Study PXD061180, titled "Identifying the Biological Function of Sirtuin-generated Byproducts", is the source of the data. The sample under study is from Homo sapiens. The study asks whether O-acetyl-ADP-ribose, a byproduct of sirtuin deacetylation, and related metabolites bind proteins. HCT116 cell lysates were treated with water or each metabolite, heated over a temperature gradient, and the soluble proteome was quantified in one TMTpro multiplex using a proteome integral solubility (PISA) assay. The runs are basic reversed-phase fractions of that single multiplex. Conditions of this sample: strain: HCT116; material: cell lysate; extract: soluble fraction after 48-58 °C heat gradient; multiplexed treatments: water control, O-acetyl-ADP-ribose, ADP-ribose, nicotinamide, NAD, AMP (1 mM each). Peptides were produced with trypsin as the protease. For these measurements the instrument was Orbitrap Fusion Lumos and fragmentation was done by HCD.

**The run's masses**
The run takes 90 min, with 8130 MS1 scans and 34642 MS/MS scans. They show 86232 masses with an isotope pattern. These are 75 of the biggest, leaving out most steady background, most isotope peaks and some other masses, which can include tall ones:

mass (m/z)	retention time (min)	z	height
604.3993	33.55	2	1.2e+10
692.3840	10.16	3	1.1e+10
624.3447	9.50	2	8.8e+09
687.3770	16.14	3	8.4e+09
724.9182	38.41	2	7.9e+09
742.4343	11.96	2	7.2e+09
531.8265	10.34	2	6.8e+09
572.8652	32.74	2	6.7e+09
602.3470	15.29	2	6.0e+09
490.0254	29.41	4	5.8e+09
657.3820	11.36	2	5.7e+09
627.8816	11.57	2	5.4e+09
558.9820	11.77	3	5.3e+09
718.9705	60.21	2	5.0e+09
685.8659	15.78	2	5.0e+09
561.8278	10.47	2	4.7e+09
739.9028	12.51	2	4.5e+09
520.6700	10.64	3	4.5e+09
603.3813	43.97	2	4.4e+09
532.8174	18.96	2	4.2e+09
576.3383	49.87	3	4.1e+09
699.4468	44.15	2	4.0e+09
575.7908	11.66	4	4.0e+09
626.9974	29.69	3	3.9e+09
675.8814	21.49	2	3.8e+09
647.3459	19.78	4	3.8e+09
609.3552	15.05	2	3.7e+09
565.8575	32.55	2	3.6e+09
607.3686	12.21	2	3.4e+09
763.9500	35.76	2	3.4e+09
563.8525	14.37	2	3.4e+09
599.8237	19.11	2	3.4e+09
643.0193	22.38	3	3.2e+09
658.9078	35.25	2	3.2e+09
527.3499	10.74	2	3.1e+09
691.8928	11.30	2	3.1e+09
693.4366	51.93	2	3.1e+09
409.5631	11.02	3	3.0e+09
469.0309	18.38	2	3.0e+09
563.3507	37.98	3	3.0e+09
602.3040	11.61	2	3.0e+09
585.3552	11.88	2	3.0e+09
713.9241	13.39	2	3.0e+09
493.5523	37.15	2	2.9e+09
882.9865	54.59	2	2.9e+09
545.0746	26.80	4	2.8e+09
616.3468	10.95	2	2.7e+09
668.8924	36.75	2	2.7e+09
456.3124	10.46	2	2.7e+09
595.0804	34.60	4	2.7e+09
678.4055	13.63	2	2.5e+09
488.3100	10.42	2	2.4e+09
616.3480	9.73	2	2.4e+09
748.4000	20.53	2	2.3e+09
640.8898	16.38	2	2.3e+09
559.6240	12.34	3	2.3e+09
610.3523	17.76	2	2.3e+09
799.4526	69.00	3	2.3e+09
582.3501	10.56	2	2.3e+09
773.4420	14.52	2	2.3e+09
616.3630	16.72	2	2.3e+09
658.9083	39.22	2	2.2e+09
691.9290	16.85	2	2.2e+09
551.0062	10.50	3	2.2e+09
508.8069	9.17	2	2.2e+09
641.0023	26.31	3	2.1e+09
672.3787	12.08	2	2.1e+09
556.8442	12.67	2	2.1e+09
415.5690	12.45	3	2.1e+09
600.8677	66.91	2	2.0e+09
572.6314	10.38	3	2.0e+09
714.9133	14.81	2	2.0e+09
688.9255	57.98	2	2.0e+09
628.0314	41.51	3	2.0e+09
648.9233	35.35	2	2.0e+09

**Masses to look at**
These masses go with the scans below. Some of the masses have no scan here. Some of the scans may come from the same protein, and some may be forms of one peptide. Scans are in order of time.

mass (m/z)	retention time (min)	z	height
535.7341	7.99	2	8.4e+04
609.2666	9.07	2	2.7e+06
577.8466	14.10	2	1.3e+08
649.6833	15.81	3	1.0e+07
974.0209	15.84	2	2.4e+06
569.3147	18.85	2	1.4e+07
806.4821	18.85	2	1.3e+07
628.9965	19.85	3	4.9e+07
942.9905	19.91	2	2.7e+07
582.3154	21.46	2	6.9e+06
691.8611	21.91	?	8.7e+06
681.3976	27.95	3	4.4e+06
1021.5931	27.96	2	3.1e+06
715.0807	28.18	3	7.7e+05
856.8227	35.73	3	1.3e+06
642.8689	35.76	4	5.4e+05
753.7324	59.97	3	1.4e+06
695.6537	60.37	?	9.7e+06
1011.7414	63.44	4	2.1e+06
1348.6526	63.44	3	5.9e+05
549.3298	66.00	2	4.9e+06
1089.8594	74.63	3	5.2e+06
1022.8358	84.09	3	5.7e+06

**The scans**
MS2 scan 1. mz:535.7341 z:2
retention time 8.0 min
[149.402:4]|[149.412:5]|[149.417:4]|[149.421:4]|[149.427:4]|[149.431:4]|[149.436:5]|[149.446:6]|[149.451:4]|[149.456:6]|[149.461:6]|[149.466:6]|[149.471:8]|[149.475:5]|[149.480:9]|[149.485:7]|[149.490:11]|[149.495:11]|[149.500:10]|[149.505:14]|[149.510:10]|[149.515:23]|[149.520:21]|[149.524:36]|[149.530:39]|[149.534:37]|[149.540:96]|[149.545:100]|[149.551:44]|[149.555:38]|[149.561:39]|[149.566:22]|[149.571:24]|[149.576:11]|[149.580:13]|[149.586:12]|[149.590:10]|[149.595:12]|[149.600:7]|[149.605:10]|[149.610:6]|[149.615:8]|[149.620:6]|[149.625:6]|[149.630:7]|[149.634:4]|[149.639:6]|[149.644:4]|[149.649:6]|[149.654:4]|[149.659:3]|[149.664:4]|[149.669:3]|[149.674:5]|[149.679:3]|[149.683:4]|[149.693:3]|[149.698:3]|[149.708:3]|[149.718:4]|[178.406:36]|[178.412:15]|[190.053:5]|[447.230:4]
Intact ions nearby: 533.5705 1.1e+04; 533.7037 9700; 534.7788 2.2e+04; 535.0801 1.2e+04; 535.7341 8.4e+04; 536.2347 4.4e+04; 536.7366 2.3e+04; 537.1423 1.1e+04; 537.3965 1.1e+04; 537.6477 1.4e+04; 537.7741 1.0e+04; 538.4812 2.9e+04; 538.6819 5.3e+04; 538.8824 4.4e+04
Sequences that fit: {"[Acetyl]-M[Oxidation]M[Oxidation]TSVGTNR": "90%"}
Fragment assignments: {"447.23": "y4", "190.05": "b1 +[Acetyl]-M[Oxidation]"}

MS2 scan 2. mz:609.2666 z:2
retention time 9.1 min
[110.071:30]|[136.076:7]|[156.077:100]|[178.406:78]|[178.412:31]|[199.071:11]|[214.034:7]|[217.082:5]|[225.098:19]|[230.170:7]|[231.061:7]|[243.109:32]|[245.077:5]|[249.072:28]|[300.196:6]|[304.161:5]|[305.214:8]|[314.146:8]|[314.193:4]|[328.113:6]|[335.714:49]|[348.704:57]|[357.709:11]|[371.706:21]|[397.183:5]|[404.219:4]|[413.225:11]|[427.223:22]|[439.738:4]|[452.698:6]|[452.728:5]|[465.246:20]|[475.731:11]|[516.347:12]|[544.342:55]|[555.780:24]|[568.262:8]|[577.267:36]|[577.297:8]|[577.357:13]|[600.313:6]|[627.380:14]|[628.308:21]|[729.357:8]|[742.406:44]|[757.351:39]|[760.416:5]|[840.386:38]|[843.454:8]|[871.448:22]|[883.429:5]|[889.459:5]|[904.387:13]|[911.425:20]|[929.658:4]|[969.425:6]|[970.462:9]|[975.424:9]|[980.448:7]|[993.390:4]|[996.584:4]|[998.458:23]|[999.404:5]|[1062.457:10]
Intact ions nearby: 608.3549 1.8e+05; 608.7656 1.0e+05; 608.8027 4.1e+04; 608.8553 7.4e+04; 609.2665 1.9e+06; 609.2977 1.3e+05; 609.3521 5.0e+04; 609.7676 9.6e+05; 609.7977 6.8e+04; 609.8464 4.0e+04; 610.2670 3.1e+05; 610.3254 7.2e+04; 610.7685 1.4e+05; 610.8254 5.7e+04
Sequences that fit: no reliable match

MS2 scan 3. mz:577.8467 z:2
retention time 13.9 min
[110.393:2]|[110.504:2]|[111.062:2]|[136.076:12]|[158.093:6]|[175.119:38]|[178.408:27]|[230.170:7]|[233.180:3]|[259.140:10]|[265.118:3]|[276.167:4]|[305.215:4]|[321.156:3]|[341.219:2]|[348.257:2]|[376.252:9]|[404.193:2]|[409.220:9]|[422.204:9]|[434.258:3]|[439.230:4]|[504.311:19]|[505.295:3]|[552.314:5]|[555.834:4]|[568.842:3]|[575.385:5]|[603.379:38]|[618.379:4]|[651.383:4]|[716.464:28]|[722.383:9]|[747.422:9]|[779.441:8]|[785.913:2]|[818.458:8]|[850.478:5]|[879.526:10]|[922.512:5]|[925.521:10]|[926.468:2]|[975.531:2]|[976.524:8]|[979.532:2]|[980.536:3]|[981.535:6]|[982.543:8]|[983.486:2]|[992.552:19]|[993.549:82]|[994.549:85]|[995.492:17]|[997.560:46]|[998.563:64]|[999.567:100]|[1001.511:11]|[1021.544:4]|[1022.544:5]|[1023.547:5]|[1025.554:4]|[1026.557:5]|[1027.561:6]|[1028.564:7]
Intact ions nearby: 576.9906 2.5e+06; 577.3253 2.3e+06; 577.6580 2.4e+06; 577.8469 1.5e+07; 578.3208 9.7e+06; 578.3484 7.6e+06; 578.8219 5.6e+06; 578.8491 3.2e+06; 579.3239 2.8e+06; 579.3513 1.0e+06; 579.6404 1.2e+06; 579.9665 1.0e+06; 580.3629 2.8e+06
Sequences that fit: {"[TMTpro]-AQVIYTR": "99%"}
Fragment assignments: {"175.12": "y1 +R", "276.17": "y2 +T", "439.23": "y3 +Y", "552.31": "y4 +I", "651.38": "y5 +V", "779.44": "y6 +Q", "376.25": "b1 +[TMTpro]-A", "504.31": "b2 +Q", "603.38": "b3 +V", "716.46": "b4 +I", "879.53": "b5 +Y", "158.09": "y1-NH3", "259.14": "y2-NH3", "422.20": "y3-NH3", "348.26": "a1", "575.39": "a3", "568.84": "precursor-H2O++", "341.22": "QVI internal", "136.08": "imm Y", "305.22": "whole tag"}
Probably co-isolated: [TMTpro]-EALEAYR (2+, m/z 578.32): y3 409.22, b2 505.30, b3 618.38, y6 722.38, b4 747.42, b5 818.46

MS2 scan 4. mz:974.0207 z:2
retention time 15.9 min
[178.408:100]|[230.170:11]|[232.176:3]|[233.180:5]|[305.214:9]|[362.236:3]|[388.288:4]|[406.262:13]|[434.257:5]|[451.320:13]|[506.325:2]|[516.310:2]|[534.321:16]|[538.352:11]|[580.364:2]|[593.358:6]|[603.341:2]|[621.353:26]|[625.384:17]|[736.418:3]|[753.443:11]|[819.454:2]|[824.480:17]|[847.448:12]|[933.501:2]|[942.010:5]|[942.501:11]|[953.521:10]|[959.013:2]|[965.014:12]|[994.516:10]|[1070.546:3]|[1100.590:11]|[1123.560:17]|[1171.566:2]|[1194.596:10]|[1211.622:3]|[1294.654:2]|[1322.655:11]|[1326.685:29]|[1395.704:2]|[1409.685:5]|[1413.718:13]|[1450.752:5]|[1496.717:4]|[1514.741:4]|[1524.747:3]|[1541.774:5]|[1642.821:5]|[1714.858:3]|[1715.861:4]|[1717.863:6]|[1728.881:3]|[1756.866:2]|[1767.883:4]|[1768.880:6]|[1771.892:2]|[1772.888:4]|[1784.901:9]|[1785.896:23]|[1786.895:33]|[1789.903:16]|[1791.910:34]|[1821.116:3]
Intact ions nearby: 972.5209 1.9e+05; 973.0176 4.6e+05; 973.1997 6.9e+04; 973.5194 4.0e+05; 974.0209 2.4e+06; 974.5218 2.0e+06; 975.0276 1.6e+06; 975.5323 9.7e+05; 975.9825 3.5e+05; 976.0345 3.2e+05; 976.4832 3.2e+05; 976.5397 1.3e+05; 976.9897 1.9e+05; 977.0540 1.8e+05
Sequences that fit: {"[TMTpro]-TQSPEFEAQSSK[TMTpro]": "99%"}
Fragment assignments: {"451.32": "y1 +K[TMTpro]", "538.35": "y2 +S", "625.38": "y3 +S", "753.44": "y4 +Q", "824.48": "y5 +A", "953.52": "y6 +E", "1100.59": "y7 +F", "1326.69": "y9 +PE", "1413.72": "y10 +S", "1541.77": "y11 +Q", "406.26": "b1 +[TMTpro]-T", "534.32": "b2 +Q", "621.35": "b3 +S", "847.45": "b5 +PE", "994.52": "b6 +F", "1123.56": "b7 +E", "1194.60": "b8 +A", "1322.66": "b9 +Q", "1409.69": "b10 +S", "1496.72": "b11 +S", "736.42": "y4-NH3", "1211.62": "y8-H2O", "1395.70": "y10-H2O", "1524.75": "y11-NH3", "516.31": "b2-H2O", "603.34": "b3-H2O", "506.33": "a2", "593.36": "a3", "819.45": "a5", "1294.65": "a9", "965.01": "precursor-H2O++", "305.21": "whole tag"}

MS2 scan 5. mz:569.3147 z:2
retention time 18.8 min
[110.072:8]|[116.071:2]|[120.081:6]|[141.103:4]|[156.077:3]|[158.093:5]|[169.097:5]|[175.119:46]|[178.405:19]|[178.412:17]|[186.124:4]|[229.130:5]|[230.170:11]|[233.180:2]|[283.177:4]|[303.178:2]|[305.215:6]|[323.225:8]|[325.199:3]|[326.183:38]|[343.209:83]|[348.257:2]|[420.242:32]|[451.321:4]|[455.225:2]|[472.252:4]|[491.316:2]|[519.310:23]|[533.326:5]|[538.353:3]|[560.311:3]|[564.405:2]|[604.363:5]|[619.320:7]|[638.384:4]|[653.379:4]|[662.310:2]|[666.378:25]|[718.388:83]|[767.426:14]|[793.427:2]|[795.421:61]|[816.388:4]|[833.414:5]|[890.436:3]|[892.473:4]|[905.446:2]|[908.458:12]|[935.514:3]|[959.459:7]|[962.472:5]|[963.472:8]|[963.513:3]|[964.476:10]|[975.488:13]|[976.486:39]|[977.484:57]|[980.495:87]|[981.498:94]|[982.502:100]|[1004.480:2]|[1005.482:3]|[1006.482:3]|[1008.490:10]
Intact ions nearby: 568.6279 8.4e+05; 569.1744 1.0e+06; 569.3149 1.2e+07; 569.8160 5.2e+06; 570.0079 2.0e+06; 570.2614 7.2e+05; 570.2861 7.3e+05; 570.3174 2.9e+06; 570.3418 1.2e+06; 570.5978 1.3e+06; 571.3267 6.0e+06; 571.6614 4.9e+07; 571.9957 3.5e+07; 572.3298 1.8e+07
Sequences that fit: {"[TMTpro]-DVFEPAR": "99%"}
Fragment assignments: {"175.12": "y1 +R", "343.21": "y3 +PA", "472.25": "y4 +E", "619.32": "y5 +F", "718.39": "y6 +V", "420.24": "b1 +[TMTpro]-D", "519.31": "b2 +V", "666.38": "b3 +F", "795.42": "b4 +E", "892.47": "b5 +P", "963.51": "b6 +A", "158.09": "y1-NH3", "229.13": "y2-NH3", "325.20": "y3-H2O", "326.18": "y3-NH3", "455.23": "y4-NH3", "491.32": "a2", "638.38": "a3", "767.43": "a4", "935.51": "a6", "560.31": "precursor-H2O++", "141.10": "PA-CO internal", "169.10": "PA internal", "120.08": "imm F", "305.22": "whole tag"}

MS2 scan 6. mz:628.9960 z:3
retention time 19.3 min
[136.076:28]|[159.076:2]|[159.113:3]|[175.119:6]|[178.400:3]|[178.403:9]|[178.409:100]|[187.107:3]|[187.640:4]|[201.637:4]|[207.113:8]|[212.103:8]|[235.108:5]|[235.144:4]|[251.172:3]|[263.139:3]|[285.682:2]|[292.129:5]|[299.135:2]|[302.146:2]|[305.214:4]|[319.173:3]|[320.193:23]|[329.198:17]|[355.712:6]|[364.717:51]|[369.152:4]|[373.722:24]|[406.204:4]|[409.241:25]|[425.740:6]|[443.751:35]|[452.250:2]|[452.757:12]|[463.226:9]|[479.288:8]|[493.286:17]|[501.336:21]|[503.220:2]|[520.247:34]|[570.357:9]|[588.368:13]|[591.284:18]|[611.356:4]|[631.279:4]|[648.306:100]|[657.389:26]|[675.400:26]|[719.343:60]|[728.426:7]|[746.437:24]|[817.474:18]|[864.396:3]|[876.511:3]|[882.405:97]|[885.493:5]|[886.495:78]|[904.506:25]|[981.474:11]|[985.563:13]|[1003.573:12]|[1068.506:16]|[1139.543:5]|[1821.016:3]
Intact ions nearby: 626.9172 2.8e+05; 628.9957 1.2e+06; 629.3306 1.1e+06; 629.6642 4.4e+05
Sequences that fit: {"[TMTpro]-PVSSAASVYAGAGGSGSR": "99%"}
Fragment assignments: {"175.12": "y1 +R", "319.17": "y3 +GS", "406.20": "y4 +S", "463.23": "y5 +G", "520.25": "y6 +G", "591.28": "y7 +A", "648.31": "y8 +G", "719.34": "y9 +A", "882.41": "y10 +Y", "981.47": "y11 +V", "1068.51": "y12 +S", "1139.54": "y13 +A", "501.34": "b2 +[TMTpro]-PV", "588.37": "b3 +S", "675.40": "b4 +S", "746.44": "b5 +A", "817.47": "b6 +A", "904.51": "b7 +S", "1003.57": "b8 +V", "302.15": "y3-NH3", "503.22": "y6-NH3", "631.28": "y8-NH3", "864.40": "y10-H2O", "570.36": "b3-H2O", "657.39": "b4-H2O", "728.43": "b5-H2O", "886.50": "b7-H2O", "985.56": "b8-H2O", "876.51": "a7", "159.08": "SA internal", "159.11": "VS-CO internal", "187.11": "VS internal", "207.11": "YA-CO internal", "235.11": "YA internal", "235.14": "VY-CO internal", "263.14": "VY internal", "292.13": "YAG internal", "136.08": "imm Y", "305.21": "whole tag"}

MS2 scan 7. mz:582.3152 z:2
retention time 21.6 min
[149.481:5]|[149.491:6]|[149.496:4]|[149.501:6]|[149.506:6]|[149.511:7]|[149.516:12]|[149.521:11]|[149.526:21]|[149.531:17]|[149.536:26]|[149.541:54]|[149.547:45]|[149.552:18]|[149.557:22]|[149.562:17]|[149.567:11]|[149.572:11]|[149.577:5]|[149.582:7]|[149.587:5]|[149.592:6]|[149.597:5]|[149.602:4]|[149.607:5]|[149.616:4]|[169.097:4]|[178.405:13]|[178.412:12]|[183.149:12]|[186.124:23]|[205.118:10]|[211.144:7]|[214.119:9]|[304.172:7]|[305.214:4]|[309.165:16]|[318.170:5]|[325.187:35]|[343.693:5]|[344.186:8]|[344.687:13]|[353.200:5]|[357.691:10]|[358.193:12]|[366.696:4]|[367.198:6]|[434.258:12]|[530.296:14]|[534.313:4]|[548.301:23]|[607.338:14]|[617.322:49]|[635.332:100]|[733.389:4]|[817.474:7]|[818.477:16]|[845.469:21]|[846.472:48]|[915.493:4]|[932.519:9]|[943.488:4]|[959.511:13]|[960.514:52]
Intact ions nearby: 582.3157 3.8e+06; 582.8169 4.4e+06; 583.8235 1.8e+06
Sequences that fit: {"[TMTpro]-ENSPLNVS": "90%"}
Fragment assignments: {"205.12": "y2 +VS", "434.26": "b1 +[TMTpro]-E", "548.30": "b2 +N", "635.33": "b3 +S", "845.47": "b5 +PL", "959.51": "b6 +N", "617.32": "b3-H2O", "607.34": "a3", "817.47": "a5", "325.19": "PLN internal", "305.21": "whole tag"}

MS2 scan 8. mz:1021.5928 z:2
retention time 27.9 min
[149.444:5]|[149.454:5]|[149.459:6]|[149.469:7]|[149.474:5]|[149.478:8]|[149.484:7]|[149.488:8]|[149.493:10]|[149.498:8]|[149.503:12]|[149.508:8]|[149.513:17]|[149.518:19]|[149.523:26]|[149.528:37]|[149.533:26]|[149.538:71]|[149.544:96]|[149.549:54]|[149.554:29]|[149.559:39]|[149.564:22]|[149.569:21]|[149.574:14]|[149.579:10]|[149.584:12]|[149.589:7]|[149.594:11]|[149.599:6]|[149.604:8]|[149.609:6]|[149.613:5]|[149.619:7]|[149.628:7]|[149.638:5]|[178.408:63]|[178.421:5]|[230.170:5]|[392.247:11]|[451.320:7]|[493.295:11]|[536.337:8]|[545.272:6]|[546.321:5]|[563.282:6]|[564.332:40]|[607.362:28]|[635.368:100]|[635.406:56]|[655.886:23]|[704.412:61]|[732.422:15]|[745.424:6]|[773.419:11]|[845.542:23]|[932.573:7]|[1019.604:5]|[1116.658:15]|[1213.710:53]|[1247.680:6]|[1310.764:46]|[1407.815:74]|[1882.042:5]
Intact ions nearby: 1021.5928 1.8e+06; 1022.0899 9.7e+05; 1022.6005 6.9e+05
Sequences that fit: {"[TMTpro]-STAAPPPPSSPLPSK[TMTpro]": "99%"}
Fragment assignments: {"451.32": "y1 +K[TMTpro]", "635.41": "y3 +PS", "845.54": "y5 +PL", "932.57": "y6 +S", "1019.60": "y7 +S", "1116.66": "y8 +P", "1213.71": "y9 +P", "607.36": "y9++", "1310.76": "y10 +P", "655.89": "y10++", "1407.82": "y11 +P", "704.41": "y11++", "392.25": "b1 +[TMTpro]-S", "493.30": "b2 +T", "564.33": "b3 +A", "635.37": "b4 +A", "732.42": "b5 +P", "546.32": "b3-H2O", "536.34": "a3", "563.28": "PPPPSS internal"}

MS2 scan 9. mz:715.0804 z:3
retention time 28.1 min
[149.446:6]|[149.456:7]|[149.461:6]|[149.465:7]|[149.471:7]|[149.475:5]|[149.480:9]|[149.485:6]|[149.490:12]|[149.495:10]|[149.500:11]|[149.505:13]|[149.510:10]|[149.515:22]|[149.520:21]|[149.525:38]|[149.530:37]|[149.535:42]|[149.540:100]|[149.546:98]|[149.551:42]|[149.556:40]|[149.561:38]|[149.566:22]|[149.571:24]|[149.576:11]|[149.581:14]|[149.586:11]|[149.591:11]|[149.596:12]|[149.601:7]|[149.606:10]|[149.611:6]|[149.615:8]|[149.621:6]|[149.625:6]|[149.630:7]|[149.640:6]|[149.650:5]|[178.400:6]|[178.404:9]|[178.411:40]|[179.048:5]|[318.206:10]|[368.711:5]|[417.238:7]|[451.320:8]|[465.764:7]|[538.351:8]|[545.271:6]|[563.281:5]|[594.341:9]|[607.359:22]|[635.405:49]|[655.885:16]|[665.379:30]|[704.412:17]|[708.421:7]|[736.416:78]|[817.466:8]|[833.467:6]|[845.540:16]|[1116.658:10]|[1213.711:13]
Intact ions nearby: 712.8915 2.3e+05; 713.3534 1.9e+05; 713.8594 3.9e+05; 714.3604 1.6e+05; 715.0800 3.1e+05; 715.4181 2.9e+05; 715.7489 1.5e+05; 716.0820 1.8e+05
Compared with scan 8, this peptide measures about 101.05 Da heavier. The peaks in common include scan 8's y1, y3, y5, y8, y9, y9++, y10++ and y11++. Shifted by that mass: scan 8's b2 to 594.34 (b3 here), b3 to 665.38 (b4 here), b4 to 736.42 (b5 here), b5 to 833.47 (b6 here).
Sequences that fit: {"[TMTpro]-TSTAAPPPPSSPLPSK[TMTpro]": "99%"}
Fragment assignments: {"451.32": "y1 +K[TMTpro]", "538.35": "y2 +S", "635.41": "y3 +P", "318.21": "y3++", "845.54": "y5 +PL", "1116.66": "y8 +PSS", "1213.71": "y9 +P", "607.36": "y9++", "655.89": "y10++ +P", "704.41": "y11++ +P", "594.34": "b3 +[TMTpro]-TST", "665.38": "b4 +A", "736.42": "b5 +A", "833.47": "b6 +P", "817.47": "y14-NH3++", "708.42": "a5", "563.28": "PPPPSS internal"}

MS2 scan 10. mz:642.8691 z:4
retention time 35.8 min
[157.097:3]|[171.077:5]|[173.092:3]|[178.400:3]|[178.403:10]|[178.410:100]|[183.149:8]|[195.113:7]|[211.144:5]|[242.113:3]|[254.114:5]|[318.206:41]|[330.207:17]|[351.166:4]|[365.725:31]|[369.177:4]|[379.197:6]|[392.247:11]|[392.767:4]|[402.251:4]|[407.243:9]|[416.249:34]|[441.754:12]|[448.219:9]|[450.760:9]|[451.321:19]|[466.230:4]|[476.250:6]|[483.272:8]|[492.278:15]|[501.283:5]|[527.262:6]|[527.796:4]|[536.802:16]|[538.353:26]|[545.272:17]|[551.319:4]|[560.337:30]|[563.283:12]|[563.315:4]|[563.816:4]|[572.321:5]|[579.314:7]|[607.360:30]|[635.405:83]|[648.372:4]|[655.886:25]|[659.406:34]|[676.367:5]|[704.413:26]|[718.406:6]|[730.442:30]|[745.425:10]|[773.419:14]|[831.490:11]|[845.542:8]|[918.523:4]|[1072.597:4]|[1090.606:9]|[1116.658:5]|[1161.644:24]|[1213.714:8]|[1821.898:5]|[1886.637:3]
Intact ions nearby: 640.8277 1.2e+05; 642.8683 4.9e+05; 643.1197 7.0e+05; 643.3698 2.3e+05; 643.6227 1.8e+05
Against scan 9, the neutral mass is about 425.23 Da heavier. The peaks in common include scan 9's y3, y3++, y5, y8, y9, y9++, y10++ and y11++. Shifted by that mass: that scan's b4 to 1090.61 (b9 here), b5 to 1161.64 (b10 here).
Sequences that fit: {"[TMTpro]-SPAVATSTAAPPPPSSPLPSK[TMTpro]": "99%"}
Fragment assignments: {"451.32": "y1 +K[TMTpro]", "538.35": "y2 +S", "635.41": "y3 +P", "318.21": "y3++", "845.54": "y5 +PL", "1116.66": "y8 +PSS", "1213.71": "y9 +P", "607.36": "y9++", "655.89": "y10++ +P", "704.41": "y11++ +P", "392.25": "b1 +[TMTpro]-S", "560.34": "b3 +PA", "659.41": "b4 +V", "730.44": "b5 +A", "831.49": "b6 +T", "918.52": "b7 +S", "1090.61": "b9 +TA", "1161.64": "b10 +A", "1072.60": "b9-H2O", "173.09": "AT internal", "183.15": "PL-CO internal", "195.11": "PP internal", "211.14": "PL internal", "369.18": "PPSS internal", "379.20": "PPPS internal", "466.23": "PPPSS internal", "476.25": "PPPPS internal", "563.28": "PPPPSS internal", "579.31": "PPSSPL internal"}

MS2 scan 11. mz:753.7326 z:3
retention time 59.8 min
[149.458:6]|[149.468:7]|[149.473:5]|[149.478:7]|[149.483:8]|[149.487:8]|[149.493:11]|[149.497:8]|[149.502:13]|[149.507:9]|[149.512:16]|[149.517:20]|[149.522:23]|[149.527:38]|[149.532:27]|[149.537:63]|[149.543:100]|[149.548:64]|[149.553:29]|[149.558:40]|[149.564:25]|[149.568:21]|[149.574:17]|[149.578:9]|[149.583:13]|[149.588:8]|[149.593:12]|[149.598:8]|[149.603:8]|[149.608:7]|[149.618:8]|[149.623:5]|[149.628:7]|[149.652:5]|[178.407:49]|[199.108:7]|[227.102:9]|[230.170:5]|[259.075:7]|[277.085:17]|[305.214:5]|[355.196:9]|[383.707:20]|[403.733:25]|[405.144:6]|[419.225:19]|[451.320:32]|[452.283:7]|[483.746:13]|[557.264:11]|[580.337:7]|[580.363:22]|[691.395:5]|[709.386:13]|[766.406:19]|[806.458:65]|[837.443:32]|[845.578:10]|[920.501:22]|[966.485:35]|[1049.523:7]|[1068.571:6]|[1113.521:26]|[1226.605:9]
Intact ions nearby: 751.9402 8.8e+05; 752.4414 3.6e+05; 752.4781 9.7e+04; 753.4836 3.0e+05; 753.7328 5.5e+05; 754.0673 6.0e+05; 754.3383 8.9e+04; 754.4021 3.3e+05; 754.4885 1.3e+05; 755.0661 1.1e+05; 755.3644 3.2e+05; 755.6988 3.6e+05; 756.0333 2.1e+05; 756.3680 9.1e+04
Sequences that fit: {"[TMTpro]-FQEGAEM[Oxidation]LLNPEEK[TMTpro]": "99%"}
Fragment assignments: {"451.32": "y1 +K[TMTpro]", "580.36": "y2 +E", "806.46": "y4 +PE", "403.73": "y4++", "920.50": "y5 +N", "452.28": "b1 +[TMTpro]-F", "580.34": "b2 +Q", "709.39": "b3 +E", "766.41": "b4 +G", "837.44": "b5 +A", "966.49": "b6 +E", "1113.52": "b7 +M[Oxidation]", "1226.61": "b8 +L", "691.40": "y3-H2O", "1049.52": "b7-CH4SO", "405.14": "GAEM[Oxidation] internal", "305.21": "whole tag"}

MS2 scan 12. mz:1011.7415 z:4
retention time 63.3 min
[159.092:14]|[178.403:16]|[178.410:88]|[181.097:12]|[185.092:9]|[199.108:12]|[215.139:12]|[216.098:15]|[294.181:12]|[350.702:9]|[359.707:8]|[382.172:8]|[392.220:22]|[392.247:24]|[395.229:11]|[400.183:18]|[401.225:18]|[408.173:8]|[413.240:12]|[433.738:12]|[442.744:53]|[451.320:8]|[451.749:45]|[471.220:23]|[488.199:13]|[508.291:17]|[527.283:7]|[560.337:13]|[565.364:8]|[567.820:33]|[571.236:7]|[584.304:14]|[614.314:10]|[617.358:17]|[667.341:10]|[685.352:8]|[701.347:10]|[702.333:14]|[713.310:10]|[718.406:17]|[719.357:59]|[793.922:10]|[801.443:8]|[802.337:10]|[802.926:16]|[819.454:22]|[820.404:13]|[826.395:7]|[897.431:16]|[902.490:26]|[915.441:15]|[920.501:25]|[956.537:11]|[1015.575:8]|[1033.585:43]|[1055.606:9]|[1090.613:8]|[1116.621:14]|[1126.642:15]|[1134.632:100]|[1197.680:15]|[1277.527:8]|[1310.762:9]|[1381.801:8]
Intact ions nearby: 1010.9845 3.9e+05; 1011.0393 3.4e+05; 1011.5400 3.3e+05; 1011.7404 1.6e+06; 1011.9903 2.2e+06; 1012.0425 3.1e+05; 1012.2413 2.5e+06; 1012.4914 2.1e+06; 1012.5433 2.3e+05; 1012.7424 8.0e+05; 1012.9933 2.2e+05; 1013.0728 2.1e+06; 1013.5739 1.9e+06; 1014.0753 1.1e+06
Sequences that fit: {"[TMTpro]-SPAGTTTLTPSSQALTETPTSSDWQSTDATPTLTNSS": "90%"}
Fragment assignments: {"408.17": "y4", "719.36": "y7 +PTL", "820.40": "y8 +T", "392.25": "b1 +[TMTpro]-S", "560.34": "b3 +PA", "617.36": "b4 +G", "718.41": "b5 +T", "819.45": "b6 +T", "920.50": "b7 +T", "1033.59": "b8 +L", "1134.63": "b9 +T", "701.35": "y7-H2O", "702.33": "y7-NH3", "801.44": "b6-H2O", "902.49": "b7-H2O", "1015.58": "b8-H2O", "1116.62": "b9-H2O", "400.18": "PSSQ internal", "413.24": "TLTP internal", "471.22": "PSSQA internal", "488.20": "PTSSD internal", "527.28": "PTLTN internal", "584.30": "PSSQAL internal", "614.31": "PTLTNS internal", "159.09": "imm W"}

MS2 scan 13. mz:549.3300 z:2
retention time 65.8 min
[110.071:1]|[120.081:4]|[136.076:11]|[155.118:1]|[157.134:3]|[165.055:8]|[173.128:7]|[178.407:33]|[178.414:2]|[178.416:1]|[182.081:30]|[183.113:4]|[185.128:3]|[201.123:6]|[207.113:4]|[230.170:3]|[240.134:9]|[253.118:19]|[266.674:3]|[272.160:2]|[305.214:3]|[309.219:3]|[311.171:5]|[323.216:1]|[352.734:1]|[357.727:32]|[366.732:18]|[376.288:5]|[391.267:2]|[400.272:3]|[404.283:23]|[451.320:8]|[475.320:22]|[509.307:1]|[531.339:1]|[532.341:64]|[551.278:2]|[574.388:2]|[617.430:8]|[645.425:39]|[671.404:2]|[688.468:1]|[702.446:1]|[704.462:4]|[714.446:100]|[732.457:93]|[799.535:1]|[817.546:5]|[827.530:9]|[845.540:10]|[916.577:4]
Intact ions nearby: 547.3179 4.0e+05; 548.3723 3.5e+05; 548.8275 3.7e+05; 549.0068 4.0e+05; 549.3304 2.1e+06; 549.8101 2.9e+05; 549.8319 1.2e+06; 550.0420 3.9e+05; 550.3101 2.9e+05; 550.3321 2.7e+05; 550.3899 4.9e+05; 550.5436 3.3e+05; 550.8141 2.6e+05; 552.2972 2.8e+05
Sequences that fit: {"[TMTpro]-VAGISLAY": "99%"}
Fragment assignments: {"182.08": "y1 +Y", "253.12": "y2 +A", "404.28": "b1 +[TMTpro]-V", "475.32": "b2 +A", "532.34": "b3 +G", "645.43": "b4 +I", "732.46": "b5 +S", "845.54": "b6 +L", "916.58": "b7 +A", "714.45": "b5-H2O", "827.53": "b6-H2O", "376.29": "a1", "617.43": "a4", "704.46": "a5", "817.55": "a6", "157.13": "LA-CO internal", "173.13": "IS-CO internal", "183.11": "IS-H2O internal", "185.13": "LA internal", "201.12": "IS internal", "272.16": "SLA internal", "136.08": "imm Y", "305.21": "whole tag"}

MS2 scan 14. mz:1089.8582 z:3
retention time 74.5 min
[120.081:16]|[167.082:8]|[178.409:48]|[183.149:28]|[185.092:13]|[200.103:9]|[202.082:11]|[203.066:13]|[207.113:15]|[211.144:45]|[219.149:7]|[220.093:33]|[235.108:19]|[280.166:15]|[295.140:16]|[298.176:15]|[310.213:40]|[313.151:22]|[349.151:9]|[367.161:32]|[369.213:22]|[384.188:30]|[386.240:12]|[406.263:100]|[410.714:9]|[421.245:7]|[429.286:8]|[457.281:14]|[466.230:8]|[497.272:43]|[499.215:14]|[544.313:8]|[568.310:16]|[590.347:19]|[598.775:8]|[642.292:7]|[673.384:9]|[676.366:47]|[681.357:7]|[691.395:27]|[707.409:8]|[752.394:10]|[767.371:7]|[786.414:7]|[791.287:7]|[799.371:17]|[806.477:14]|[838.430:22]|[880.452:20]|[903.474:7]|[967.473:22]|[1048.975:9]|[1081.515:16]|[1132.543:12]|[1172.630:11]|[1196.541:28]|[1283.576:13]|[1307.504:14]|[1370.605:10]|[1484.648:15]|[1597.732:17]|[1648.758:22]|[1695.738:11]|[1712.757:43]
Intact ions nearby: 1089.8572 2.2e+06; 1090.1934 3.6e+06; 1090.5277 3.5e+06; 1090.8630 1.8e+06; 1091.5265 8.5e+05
Sequences that fit: {"[TMTpro]-TPSTM[Oxidation]ENDSSNLDPSQAPSLAQPLVFSN": "99%"}
Fragment assignments: {"220.09": "y2 +SN", "367.16": "y3 +F", "466.23": "y4 +V", "676.37": "y6 +PL", "1172.63": "y11", "406.26": "b1 +[TMTpro]-T", "590.35": "b3 +PS", "691.40": "b4 +T", "838.43": "b5 +M[Oxidation]", "967.47": "b6 +E", "1081.52": "b7 +N", "1196.54": "b8 +D", "1283.58": "b9 +S", "1370.61": "b10 +S", "1484.65": "b11 +N", "1597.73": "b12 +L", "1712.76": "b13 +D", "202.08": "y2-H2O", "203.07": "y2-NH3", "349.15": "y3-H2O", "786.41": "y7-H2O", "673.38": "b4-H2O", "903.47": "b6-CH4SO", "1132.54": "b8-CH4SO", "1648.76": "b13-CH4SO", "1695.74": "b13-NH3", "167.08": "PS-H2O internal", "183.15": "PL-CO internal", "185.09": "PS internal", "200.10": "QA internal", "207.11": "FS-CO internal", "211.14": "PL internal", "235.11": "FS internal", "280.17": "PSL-H2O internal", "295.14": "PSQ-H2O internal", "298.18": "PSL internal", "310.21": "PLV internal", "313.15": "PSQ internal", "369.21": "APSL internal", "384.19": "PSQA internal", "457.28": "PLVF internal", "497.27": "PSLAQ internal", "544.31": "PLVFS internal", "120.08": "imm F"}

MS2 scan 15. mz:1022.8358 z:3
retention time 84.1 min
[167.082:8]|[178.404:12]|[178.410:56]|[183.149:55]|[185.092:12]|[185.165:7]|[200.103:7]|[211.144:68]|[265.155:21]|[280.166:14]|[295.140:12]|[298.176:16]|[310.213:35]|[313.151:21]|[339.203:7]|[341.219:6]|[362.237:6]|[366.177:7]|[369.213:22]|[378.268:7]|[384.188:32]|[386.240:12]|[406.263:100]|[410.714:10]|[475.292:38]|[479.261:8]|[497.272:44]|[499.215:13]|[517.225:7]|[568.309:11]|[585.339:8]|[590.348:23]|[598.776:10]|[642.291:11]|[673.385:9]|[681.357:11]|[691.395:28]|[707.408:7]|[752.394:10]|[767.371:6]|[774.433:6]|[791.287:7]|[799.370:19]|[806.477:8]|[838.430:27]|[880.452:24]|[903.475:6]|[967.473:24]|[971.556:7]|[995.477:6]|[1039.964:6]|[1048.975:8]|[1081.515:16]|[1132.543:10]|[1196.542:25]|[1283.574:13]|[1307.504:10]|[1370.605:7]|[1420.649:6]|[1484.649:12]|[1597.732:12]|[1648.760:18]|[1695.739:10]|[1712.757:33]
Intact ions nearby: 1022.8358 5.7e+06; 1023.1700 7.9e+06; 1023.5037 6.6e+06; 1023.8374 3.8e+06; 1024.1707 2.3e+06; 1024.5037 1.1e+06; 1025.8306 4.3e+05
Compared with scan 14, this peptide measures about 201.07 Da lighter. Shared peaks include that scan's b6, b7, b8, b9, b10, b11, b12 and b13. Moved by the same mass: that scan's y4 to 265.16 (y2 here), y6 to 475.29 (y4 here), y11 to 971.56 (y9 here).
Sequences that fit: {"[TMTpro]-TPSTM[Oxidation]ENDSSNLDPSQAPSLAQPLVF": "99%"}
Fragment assignments: {"265.16": "y2 +VF", "475.29": "y4 +PL", "971.56": "y9", "406.26": "b1 +[TMTpro]-T", "590.35": "b3 +PS", "691.40": "b4 +T", "838.43": "b5 +M[Oxidation]", "967.47": "b6 +E", "1081.52": "b7 +N", "1196.54": "b8 +D", "1283.57": "b9 +S", "1370.61": "b10 +S", "1484.65": "b11 +N", "1597.73": "b12 +L", "1712.76": "b13 +D", "673.39": "b4-H2O", "774.43": "b5-CH4SO", "903.48": "b6-CH4SO", "1132.54": "b8-CH4SO", "1420.65": "b11-CH4SO", "1648.76": "b13-CH4SO", "1695.74": "b13-NH3", "378.27": "a1", "280.17": "PSL-H2O internal", "295.14": "PSQ-H2O internal", "298.18": "PSL internal", "310.21": "PLV internal", "313.15": "PSQ internal", "339.20": "QPL internal", "369.21": "APSL internal", "384.19": "PSQA internal", "497.27": "PSLAQ internal"}

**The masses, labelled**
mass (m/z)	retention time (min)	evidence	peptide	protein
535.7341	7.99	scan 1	[Acetyl]-M[Oxidation]M[Oxidation]TSVGTNR	UBAP2L
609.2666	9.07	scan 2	unknown	-
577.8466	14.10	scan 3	[TMTpro]-AQVIYTR	RPS25
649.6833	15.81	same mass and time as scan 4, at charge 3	[TMTpro]-TQSPEFEAQSSK[TMTpro]	ZNF768
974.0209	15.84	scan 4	[TMTpro]-TQSPEFEAQSSK[TMTpro]	ZNF768
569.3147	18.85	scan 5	[TMTpro]-DVFEPAR	ADPRS
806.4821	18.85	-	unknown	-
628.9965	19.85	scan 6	[TMTpro]-PVSSAASVYAGAGGSGSR	KRT18 (or a close relative)
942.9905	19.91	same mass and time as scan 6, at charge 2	[TMTpro]-PVSSAASVYAGAGGSGSR	KRT18 (or a close relative)
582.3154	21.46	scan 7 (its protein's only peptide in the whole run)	[TMTpro]-ENSPLNVS	F3 (rests on one peptide)
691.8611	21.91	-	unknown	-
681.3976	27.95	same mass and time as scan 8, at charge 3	[TMTpro]-STAAPPPPSSPLPSK[TMTpro]	UBAP2L
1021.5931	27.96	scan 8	[TMTpro]-STAAPPPPSSPLPSK[TMTpro]	UBAP2L
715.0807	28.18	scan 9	[TMTpro]-TSTAAPPPPSSPLPSK[TMTpro]	UBAP2L
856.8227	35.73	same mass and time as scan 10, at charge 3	[TMTpro]-SPAVATSTAAPPPPSSPLPSK[TMTpro]	UBAP2L
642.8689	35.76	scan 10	[TMTpro]-SPAVATSTAAPPPPSSPLPSK[TMTpro]	UBAP2L
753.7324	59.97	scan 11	[TMTpro]-FQEGAEM[Oxidation]LLNPEEK[TMTpro]	ZNF768
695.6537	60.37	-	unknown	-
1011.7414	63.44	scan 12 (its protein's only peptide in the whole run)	[TMTpro]-SPAGTTTLTPSSQALTETPTSSDWQSTDATPTLTNSS	GSK3A (rests on one peptide)
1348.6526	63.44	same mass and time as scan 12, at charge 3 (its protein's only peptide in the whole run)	[TMTpro]-SPAGTTTLTPSSQALTETPTSSDWQSTDATPTLTNSS	GSK3A (rests on one peptide)
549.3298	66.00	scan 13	[TMTpro]-VAGISLAY	ADPRS
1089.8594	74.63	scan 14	[TMTpro]-TPSTM[Oxidation]ENDSSNLDPSQAPSLAQPLVFSN	UBAP2L
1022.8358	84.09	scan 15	[TMTpro]-TPSTM[Oxidation]ENDSSNLDPSQAPSLAQPLVF	UBAP2L

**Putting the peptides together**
- Scans 1, 8, 9, 10, 14 and 15: 6 peptides of Ubiquitin-associated protein 2-like (UBAP2L, Q14157). These scans cover residues 1-9, 291-318 and 439-459 of its 1087 residues.
- Scans 4 and 11: 2 peptides of Zinc finger protein 768 (ZNF768, Q9H5H4). These scans cover residues 158-183 of its 540 residues.
- Scans 5 and 13: 2 peptides of ADP-ribosylhydrolase ARH3 (ADPRS, Q9NX46). These scans cover residues 134-140 and 157-164 of its 363 residues.